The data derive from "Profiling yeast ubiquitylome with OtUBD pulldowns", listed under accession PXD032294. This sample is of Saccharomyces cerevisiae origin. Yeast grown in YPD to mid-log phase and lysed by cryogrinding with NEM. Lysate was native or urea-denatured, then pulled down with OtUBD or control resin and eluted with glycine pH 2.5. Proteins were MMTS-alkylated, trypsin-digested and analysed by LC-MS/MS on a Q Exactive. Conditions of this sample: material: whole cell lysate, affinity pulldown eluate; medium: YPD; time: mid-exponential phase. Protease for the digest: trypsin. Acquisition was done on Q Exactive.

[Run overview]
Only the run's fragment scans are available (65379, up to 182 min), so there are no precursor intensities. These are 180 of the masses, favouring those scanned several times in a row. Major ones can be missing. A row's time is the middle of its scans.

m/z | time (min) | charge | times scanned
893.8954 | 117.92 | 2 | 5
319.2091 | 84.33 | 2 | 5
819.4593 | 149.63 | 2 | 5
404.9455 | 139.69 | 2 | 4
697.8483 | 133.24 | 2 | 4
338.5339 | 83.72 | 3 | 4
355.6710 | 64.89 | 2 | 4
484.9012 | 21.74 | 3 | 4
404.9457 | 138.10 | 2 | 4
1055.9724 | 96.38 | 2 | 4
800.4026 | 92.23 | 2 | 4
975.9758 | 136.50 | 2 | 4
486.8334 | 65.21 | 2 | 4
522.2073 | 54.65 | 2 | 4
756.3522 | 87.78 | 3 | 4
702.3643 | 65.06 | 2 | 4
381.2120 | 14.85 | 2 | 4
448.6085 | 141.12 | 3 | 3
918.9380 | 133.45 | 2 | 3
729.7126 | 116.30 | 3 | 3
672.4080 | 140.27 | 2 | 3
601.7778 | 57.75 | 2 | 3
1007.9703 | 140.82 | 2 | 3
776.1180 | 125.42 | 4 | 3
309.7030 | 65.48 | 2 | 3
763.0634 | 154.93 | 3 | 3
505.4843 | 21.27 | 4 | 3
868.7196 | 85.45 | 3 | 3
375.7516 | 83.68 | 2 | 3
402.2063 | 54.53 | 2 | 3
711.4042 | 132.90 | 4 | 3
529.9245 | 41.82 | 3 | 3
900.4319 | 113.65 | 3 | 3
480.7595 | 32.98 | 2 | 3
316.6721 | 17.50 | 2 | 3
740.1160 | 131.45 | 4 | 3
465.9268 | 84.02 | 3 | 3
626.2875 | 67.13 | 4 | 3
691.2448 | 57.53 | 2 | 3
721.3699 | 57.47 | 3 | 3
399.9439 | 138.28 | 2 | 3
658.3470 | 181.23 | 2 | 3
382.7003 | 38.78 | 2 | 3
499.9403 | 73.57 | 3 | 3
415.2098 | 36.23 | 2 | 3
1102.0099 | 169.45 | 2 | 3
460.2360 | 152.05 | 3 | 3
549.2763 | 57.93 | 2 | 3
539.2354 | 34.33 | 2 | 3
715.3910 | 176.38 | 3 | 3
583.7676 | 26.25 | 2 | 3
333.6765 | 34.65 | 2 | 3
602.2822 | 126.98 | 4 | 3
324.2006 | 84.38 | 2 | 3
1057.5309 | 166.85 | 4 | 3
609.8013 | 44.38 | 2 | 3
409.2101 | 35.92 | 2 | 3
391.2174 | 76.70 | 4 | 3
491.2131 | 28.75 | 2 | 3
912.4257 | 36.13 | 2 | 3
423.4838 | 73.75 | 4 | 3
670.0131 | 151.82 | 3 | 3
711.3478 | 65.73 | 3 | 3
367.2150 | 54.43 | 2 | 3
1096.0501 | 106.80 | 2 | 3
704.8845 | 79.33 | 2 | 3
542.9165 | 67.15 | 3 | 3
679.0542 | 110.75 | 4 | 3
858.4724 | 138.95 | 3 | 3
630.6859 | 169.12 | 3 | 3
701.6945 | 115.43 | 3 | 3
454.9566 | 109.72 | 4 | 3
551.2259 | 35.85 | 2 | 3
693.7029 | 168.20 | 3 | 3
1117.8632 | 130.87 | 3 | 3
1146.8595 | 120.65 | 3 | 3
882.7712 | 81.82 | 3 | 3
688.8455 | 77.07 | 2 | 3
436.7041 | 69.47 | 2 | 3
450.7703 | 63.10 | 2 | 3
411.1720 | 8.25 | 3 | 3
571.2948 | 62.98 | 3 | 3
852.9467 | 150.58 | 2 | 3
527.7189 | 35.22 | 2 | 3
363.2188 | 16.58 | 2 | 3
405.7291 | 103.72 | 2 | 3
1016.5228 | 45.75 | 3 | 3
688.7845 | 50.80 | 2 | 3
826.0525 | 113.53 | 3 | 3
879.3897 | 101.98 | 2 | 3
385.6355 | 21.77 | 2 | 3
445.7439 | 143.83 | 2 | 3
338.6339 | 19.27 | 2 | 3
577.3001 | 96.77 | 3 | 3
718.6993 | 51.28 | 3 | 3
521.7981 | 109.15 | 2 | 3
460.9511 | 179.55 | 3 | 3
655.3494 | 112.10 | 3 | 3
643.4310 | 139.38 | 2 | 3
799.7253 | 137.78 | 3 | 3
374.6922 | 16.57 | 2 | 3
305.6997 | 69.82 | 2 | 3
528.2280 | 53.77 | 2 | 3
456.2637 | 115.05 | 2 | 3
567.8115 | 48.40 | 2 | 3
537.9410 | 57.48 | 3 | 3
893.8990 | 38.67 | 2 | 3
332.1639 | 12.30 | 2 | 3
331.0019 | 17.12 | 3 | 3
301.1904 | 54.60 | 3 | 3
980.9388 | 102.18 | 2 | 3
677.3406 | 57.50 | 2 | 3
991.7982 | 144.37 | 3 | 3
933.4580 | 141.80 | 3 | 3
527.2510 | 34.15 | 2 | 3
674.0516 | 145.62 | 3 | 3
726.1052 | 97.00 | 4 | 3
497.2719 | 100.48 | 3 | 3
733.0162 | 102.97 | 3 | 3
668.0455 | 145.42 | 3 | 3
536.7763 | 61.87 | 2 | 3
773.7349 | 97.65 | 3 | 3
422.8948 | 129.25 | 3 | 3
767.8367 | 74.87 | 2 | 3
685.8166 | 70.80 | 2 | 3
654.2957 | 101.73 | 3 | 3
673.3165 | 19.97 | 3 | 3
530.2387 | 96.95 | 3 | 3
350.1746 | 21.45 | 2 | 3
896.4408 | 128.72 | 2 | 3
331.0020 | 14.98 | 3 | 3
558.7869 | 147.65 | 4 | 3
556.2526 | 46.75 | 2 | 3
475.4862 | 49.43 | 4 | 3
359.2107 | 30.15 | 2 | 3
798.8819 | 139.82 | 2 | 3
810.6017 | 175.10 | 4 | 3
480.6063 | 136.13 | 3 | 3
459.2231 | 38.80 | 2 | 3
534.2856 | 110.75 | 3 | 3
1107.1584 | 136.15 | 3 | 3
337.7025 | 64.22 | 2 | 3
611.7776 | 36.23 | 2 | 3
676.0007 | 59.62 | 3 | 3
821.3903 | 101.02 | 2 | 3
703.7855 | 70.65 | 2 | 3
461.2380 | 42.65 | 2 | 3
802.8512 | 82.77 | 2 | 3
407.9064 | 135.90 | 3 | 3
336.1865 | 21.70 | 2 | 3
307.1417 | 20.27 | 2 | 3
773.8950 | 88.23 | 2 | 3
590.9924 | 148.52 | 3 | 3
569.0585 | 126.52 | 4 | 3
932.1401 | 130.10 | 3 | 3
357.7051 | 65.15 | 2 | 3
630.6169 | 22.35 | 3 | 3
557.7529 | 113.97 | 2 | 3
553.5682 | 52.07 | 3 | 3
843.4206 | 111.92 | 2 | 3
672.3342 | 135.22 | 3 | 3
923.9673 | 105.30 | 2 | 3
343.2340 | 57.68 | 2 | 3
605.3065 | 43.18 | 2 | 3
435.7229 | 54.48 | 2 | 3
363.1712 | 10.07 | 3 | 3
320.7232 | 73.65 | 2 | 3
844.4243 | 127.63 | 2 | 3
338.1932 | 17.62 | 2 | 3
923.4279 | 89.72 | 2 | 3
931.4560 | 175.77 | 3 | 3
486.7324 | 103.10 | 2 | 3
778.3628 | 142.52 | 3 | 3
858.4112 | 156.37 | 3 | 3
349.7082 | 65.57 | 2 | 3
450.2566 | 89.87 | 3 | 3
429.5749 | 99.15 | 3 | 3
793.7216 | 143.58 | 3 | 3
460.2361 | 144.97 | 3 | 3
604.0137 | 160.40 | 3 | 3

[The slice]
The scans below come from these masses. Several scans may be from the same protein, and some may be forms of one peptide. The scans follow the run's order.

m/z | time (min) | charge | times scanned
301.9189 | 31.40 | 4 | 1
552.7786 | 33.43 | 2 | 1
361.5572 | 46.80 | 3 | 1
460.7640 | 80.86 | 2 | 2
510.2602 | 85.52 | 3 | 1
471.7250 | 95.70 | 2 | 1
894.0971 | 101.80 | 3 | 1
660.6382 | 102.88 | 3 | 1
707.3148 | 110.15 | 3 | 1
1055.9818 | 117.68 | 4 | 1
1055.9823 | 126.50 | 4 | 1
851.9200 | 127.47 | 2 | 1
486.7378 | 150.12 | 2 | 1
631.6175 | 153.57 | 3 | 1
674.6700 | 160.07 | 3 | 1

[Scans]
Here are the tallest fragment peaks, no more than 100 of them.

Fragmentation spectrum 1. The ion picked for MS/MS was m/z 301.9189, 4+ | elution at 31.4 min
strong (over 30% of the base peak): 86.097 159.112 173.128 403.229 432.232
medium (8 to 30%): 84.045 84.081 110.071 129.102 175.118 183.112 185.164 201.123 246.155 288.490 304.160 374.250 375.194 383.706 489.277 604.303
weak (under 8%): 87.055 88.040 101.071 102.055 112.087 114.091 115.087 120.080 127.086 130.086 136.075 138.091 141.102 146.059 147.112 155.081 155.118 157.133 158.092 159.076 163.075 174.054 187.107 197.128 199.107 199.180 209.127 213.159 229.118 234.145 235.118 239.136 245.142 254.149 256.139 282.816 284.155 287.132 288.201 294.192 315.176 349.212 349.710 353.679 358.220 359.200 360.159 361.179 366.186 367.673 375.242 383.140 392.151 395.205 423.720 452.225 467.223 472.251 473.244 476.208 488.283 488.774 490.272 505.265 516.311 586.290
Call: EVIPHRNPSR (prob. 99%)
Ions assigned:
84.045: immonium E-H2O
86.097: immonium L/I
87.055: immonium N
102.055: a1
110.071: immonium H
112.087: immonium R-NH3
158.092: y1-NH3
175.118: y1
201.123: a2
229.118: b2
256.139: y6+++
288.490: y7+++
315.176: y5++
359.200: y3
375.194: y6-NH3++
383.706: y6++
423.720: y7-NH3++
432.232: y7++
473.244: y4
488.774: y8++
505.265: internal PHRN

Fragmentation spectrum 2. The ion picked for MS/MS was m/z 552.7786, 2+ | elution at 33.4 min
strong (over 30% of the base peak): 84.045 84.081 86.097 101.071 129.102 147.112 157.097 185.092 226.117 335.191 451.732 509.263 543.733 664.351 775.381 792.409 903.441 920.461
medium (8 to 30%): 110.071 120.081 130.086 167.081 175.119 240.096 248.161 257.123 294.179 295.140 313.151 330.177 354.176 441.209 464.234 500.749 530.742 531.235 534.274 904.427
Call: SPQQLSESTK (prob. 99%)
Ions assigned:
84.045: immonium E-H2O
84.081: immonium K-NH3
86.097: immonium L/I
101.071: immonium Q
129.102: y1-H2O
130.086: y1-NH3
147.112: y1
157.097: a2
167.081: b2-H2O
185.092: b2
226.117: internal PQ
248.161: y2
257.123: internal QQ
295.140: b3-H2O
313.151: b3
335.191: y3
354.176: internal PQQ
441.209: b4
451.732: y8-H2O++
464.234: y4
500.749: y9-NH3++
509.263: y9++
664.351: y6
775.381: y7-NH3
792.409: y7
903.441: y8-NH3
920.461: y8

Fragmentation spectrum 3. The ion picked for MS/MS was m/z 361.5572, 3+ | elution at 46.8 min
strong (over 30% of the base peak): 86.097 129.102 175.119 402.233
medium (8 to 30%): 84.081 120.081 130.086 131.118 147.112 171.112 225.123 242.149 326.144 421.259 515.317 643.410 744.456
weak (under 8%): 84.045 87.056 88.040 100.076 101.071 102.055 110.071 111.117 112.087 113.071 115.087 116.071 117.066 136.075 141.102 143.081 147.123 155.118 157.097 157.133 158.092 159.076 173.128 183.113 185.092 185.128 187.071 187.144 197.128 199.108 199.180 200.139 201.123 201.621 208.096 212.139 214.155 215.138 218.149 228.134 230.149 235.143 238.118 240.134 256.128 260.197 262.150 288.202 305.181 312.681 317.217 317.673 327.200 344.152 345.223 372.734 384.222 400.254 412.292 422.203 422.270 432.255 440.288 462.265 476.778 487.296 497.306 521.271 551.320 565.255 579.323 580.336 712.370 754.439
Call: LQPTKIPSAK (prob. 99%)
Ions assigned:
84.045: immonium Q-NH3
84.081: immonium K-NH3
86.097: immonium L/I
101.071: immonium Q
129.102: y1-H2O
130.086: y1-NH3
147.112: y1
157.097: internal PS-CO
159.076: internal SA
171.112: internal PT-CO
185.092: internal PS
199.108: internal PT
200.139: y2-H2O
201.123: y2-NH3
201.621: y4++
212.139: internal TK-H2O
214.155: a2
218.149: y2
225.123: b2-NH3
230.149: internal TK
238.118: internal PSA-H2O
242.149: b2
256.128: internal PSA
305.181: y3
327.200: internal PTK
372.734: y7++
384.222: y4-H2O
402.233: y4
421.259: y8++
440.288: internal PTKI
476.778: y9-NH3++
497.306: y5-H2O
515.317: y5
551.320: b5-NH3
643.410: y6
744.456: y7

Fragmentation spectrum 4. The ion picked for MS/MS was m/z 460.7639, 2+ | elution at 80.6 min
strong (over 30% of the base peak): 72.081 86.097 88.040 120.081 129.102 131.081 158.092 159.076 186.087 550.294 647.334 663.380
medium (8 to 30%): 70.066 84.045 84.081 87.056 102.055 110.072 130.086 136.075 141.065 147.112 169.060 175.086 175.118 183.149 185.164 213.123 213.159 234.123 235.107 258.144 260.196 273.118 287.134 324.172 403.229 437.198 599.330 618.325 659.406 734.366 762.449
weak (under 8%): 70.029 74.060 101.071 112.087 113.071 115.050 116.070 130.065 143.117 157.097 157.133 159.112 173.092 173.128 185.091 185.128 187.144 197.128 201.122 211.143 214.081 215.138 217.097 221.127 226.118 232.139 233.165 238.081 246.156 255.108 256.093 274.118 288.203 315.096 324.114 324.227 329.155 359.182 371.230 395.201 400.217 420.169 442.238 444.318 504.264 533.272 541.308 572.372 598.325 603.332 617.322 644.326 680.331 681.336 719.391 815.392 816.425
Call: SAVIFVER (prob. 99%)
Ions assigned:
72.081: immonium V
84.045: immonium E-H2O
86.097: immonium L/I
102.055: immonium E
112.087: immonium R-NH3
120.081: immonium F
131.081: a2
141.065: b2-H2O
158.092: y1-NH3
159.076: b2
175.118: y1
185.164: internal VI-CO
213.159: internal VI
258.144: b3
287.134: y2-NH3
371.230: b4
403.229: y3
533.272: y4-NH3
550.294: y4
663.380: y5
762.449: y6

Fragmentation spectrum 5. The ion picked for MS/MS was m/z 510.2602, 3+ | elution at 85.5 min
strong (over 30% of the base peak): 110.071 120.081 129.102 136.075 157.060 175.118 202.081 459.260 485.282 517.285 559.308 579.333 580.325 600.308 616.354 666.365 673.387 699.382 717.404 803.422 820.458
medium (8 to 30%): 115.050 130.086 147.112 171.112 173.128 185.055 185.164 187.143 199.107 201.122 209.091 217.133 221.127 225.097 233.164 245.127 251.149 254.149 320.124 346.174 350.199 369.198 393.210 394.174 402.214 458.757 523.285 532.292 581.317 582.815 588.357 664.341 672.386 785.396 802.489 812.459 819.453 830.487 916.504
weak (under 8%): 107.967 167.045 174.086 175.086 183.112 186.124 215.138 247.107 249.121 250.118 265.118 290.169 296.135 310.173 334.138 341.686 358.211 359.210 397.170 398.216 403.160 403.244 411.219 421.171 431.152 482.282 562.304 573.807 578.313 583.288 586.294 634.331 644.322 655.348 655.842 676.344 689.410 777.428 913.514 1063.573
Call: SNYTFLHSPLGHR (prob. 99%)
Ions assigned:
110.071: immonium H
120.081: immonium F
136.075: immonium Y
174.086: a2
175.118: y1
185.055: b2-NH3
202.081: b2
290.169: y5++
369.198: y3
393.210: y7-H2O++
398.216: internal FLH
402.214: y7++
458.757: y8++
482.282: y4
523.285: y9-H2O++
532.292: y9++
562.304: y5-NH3
573.807: y10-H2O++
579.333: y5
582.815: y10++
664.341: y11++
666.365: y6
803.422: y7
916.504: y8
1063.573: y9
Probably co-isolated: TPFIPESVK (2+, m/z 509.28): y1 147.112, b2 199.107, b3 346.174, b4 459.260, y5 559.308, y6 672.386, y7 819.453

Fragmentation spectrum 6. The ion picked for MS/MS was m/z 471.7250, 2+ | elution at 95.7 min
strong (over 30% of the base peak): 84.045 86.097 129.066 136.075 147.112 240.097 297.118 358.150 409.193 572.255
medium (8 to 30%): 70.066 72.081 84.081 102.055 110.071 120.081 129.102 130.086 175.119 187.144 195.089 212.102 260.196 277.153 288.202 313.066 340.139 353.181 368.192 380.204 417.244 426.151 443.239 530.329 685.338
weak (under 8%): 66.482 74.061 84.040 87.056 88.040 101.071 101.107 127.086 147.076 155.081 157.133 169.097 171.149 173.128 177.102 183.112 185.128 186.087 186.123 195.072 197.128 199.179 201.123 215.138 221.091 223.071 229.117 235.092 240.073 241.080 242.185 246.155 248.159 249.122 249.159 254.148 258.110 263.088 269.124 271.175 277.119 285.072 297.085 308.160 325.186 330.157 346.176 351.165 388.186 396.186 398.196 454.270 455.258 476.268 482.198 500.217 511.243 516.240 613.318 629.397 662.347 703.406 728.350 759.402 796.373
Call: EQLYC(mmts)LK (prob. 95%)
Ions assigned:
84.045: immonium E-H2O
84.081: immonium K-NH3
86.097: immonium L/I
101.071: immonium Q
101.107: immonium K
102.055: a1
129.102: y1-H2O
130.086: y1-NH3
136.075: immonium Y
147.112: y1
240.097: b2-H2O
241.080: b2-NH3
242.185: y2-H2O
258.110: b2
260.196: y2
353.181: b3-H2O
409.193: y3
426.151: internal LYC(mmts)
516.240: b4-H2O
572.255: y4
685.338: y5
796.373: y6-NH3

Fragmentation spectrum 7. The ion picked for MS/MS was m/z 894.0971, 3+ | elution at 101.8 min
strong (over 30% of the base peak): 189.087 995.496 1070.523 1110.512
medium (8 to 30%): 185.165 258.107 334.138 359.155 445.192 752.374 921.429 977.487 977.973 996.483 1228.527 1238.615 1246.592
Call: STSTYSVIESESGLKN(deam)GSVSNNYVR picked at isotope +1 (prob. 90%)
Ions assigned:
189.087: b2
258.107: b3-H2O
359.155: b4-H2O
752.374: y6
921.429: y8-NH3
977.487: y18++
995.496: y9
1070.523: y20++
1110.512: y10
1238.615: y11

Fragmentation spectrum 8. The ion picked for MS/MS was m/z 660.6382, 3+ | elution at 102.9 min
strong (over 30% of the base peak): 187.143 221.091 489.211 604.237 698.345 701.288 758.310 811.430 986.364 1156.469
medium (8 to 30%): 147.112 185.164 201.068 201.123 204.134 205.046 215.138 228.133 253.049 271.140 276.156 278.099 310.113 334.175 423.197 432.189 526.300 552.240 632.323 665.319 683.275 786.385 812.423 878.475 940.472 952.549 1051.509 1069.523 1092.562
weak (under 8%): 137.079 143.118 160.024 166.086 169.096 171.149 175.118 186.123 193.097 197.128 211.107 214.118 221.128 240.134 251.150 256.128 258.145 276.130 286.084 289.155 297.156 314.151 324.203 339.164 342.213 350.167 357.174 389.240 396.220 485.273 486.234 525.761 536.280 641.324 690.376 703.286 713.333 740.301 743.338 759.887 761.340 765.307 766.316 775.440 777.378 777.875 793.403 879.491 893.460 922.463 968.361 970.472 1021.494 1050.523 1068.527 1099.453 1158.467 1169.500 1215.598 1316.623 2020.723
Call: MC(mmts)KPGTTFQELGDHIEK (prob. 99%)
Ions assigned:
147.112: y1
253.049: a2
256.128: internal PGT
258.145: y2-H2O
276.156: y2
310.113: internal GDH
350.167: internal TTF
357.174: internal PGTT
389.240: y3
423.197: internal LGDH
525.761: y9-H2O++
526.300: y4
641.324: y5
698.345: y6
765.307: b7
777.378: y14-H2O++
777.875: y14-NH3++
786.385: y14++
811.430: y7
922.463: y8-H2O
940.472: y8
1050.523: y9-H2O
1051.509: y9-NH3
1068.527: y9
1215.598: y10

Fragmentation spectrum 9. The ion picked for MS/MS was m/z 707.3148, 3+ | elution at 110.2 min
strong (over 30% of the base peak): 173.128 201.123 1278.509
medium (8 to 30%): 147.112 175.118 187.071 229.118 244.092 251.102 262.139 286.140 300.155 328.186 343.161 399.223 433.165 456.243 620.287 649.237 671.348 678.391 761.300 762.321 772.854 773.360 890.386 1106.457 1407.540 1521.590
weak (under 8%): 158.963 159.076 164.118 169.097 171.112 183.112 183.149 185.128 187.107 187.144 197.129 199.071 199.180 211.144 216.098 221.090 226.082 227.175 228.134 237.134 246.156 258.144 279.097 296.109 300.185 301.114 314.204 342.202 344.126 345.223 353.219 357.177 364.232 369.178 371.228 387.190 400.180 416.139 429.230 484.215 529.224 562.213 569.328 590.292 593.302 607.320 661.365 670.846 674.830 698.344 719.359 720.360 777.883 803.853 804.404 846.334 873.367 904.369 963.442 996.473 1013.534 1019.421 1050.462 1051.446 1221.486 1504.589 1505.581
Call: SLIDAVNEGDSEQLSEHC(mmts)K (prob. 99%)
Ions assigned:
147.112: y1
159.076: internal DA-CO
171.112: internal AV
173.128: a2
183.112: b2-H2O
187.071: internal DA
199.180: internal LI-CO
201.123: b2
216.098: internal NE-CO
226.082: internal NE-H2O
227.175: internal LI
229.118: internal ID
244.092: internal NE
286.140: internal DAV
296.109: y2
300.155: internal IDA
301.114: internal NEG
314.204: b3
342.202: internal LID
343.161: internal VNE
399.223: internal IDAV
400.180: internal DAVN
416.139: y3-NH3
429.230: b4
433.165: y3
562.213: y4
649.237: y5
761.300: y13++
762.321: y6
873.367: y7-NH3
890.386: y7
996.473: b10-H2O
1019.421: y8
1106.457: y9
1221.486: y10
1278.509: y11
1407.540: y12
1504.589: y13-NH3
1505.581: y13-NH3 iso1
1521.590: y13

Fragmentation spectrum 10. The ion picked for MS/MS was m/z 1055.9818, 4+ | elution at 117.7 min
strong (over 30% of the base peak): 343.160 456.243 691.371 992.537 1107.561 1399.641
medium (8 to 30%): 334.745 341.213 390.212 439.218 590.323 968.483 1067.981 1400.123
Call: LLNDIMETSFNEPNDSHINSM(ox)SSYNDKDSTLTSISQR picked at isotope +1 (prob. 30%); or LLNDIM(ox)ETSFNEPNDSHINSMSSYNDKDSTLTSISQR picked at isotope +1 (prob. 15%); or LLNDIM(ox)ETSFNEPNDSHINSMSSYN(deam)DKDSTLTSISQR (prob. 5%); or LLNDIM(ox)ETSFNEPNDSHIN(deam)SMSSYNDKDSTLTSISQR (prob. 5%)
Ions assigned (best match):
341.213: b3
343.160: internal LND
390.212: y3
439.218: b4-NH3
456.243: b4
590.323: y5
691.371: y6
992.537: y9
1107.561: y10

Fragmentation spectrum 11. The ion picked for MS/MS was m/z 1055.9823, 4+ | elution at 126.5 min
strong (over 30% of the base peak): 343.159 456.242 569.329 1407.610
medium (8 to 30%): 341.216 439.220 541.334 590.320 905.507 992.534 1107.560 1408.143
Call: LLNDIMETSFNEPNDSHINSM(ox)SSYNDKDSTLTSISQR picked at isotope +1 (prob. 50%); or LLNDIM(ox)ETSFNEPNDSHINSMSSYNDKDSTLTSISQR picked at isotope +1 (prob. 5%)
Too few site-determining ions to place the modification firmly.
Ions assigned (best match):
341.216: b3
343.159: internal LND
439.220: b4-NH3
456.242: b4
541.334: a5
569.329: b5
590.320: y5
905.507: y8
992.534: y9
1107.560: y10

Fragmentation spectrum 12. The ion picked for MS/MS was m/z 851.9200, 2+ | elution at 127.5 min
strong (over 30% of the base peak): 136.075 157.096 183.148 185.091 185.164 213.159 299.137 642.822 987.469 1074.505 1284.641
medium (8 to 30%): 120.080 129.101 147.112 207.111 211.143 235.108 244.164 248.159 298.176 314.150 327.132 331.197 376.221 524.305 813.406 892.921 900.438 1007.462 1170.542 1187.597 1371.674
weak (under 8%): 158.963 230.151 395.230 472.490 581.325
Call: FSPSPISSSTFSFSPK (prob. 99%)
Ions assigned:
120.080: immonium F
129.101: y1-H2O
147.112: y1
157.096: internal SP-CO
183.148: internal PI-CO
185.091: internal SP
207.111: a2
211.143: internal PI
235.108: b2
244.164: y2
298.176: internal SPI
314.150: b3-H2O
331.197: y3
395.230: internal PSPI
642.822: y12++
813.406: y7
900.438: y8
987.469: y9
1074.505: y10
1187.597: y11
1284.641: y12
1371.674: y13

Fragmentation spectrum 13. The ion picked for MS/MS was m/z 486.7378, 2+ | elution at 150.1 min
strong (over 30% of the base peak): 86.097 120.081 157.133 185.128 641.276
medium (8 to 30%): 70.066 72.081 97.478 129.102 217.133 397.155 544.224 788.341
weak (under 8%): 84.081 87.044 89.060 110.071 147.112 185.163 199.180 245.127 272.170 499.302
Call: ALFPFC(mmts)TK (prob. 99%)
Ions assigned:
70.066: immonium P
84.081: immonium K-NH3
86.097: immonium L/I
120.081: immonium F
129.102: y1-H2O
147.112: y1
157.133: a2
185.128: b2
217.133: internal FP-CO
245.127: internal FP
397.155: y3
544.224: y4
641.276: y5
788.341: y6

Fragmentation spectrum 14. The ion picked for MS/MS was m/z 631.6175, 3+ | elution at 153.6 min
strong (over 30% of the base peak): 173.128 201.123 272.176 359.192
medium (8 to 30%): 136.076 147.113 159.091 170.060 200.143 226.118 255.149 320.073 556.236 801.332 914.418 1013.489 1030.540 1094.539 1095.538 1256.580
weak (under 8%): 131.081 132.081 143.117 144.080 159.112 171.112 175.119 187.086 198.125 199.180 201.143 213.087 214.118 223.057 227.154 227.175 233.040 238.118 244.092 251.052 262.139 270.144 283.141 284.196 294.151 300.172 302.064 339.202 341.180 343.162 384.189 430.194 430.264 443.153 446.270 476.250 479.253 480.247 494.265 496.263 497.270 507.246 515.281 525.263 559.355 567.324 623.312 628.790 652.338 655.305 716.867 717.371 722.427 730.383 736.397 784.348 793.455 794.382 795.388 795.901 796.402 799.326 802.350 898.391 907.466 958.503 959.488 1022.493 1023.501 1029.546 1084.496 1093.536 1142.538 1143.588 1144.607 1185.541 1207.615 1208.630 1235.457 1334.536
Call: SLC(mmts)TSVNEVIC(mmts)HGVPDK (prob. 99%)
Ions assigned:
147.113: y1
173.128: a2
201.123: b2
262.139: y2
341.180: y3-H2O
343.162: internal VNE
359.192: y3
430.194: internal SVNE
443.153: internal C(mmts)HGV
497.270: y5-H2O
507.246: y9++
515.281: y5
628.790: y11++
652.338: y6
801.332: y7
914.418: y8
1013.489: y9
1142.538: y10
1256.580: y11

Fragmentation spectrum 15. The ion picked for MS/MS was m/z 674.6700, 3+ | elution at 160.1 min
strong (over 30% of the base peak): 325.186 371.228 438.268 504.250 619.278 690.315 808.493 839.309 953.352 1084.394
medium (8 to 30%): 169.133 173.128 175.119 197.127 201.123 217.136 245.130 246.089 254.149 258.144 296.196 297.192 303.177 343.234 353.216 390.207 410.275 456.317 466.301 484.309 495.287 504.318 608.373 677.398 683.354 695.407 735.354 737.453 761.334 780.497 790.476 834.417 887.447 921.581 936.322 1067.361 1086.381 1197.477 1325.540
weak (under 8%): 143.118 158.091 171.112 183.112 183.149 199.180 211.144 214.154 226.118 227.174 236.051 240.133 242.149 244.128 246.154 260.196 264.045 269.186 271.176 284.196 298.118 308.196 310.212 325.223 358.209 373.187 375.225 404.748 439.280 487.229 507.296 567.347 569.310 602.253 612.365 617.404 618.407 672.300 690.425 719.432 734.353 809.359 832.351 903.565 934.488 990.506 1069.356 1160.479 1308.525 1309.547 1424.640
Call: unknown

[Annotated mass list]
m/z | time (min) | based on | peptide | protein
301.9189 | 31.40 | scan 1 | EVIPHRNPSR | TOS7
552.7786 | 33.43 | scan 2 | SPQQLSESTK | PIK1
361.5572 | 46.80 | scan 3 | LQPTKIPSAK | ERG25
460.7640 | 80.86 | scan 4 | SAVIFVER | SRB2
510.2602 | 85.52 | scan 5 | SNYTFLHSPLGHR | STE5
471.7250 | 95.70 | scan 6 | EQLYC(mmts)LK | ERG25
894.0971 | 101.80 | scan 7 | STSTYSVIESESGLKN(deam)GSVSNNYVR picked at isotope +1 | TOS7
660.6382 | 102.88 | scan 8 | MC(mmts)KPGTTFQELGDHIEK | MAP1
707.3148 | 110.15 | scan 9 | SLIDAVNEGDSEQLSEHC(mmts)K | SEC17
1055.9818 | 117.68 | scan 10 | LLNDIMETSFNEPNDSHINSM(ox)SSYNDKDSTLTSISQR picked at isotope +1 (only a guess) | TOS7, if the peptide is right
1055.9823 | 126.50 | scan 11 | LLNDIMETSFNEPNDSHINSM(ox)SSYNDKDSTLTSISQR picked at isotope +1 (uncertain) | TOS7, if the peptide is right
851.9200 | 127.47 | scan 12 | FSPSPISSSTFSFSPK | STE5
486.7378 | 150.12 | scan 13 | ALFPFC(mmts)TK | STE5
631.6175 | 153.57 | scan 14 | SLC(mmts)TSVNEVIC(mmts)HGVPDK | MAP1
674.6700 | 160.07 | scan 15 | not assigned | -

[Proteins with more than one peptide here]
- Scans 1 and 7: 2 peptides of Uncharacterized membrane protein TOS7 (TOS7, Q08157). These scans cover residues 306-330 and 366-375 of its 551 residues. Scans 10 and 11 may belong here too.
- Scans 3 and 6: 2 peptides of C-4 methylsterol oxidase ERG25 (ERG25, P53045). These scans cover residues 87-103 of its 309 residues.
- Scans 5, 12 and 13: 3 peptides of Protein STE5 (STE5, P32917). These scans cover residues 68-83, 221-228 and 322-334 of its 917 residues.
- Scans 8 and 14: 2 peptides of Methionine aminopeptidase 1 (MAP1, Q01662). These scans cover residues 191-207 and 262-278 of its 387 residues.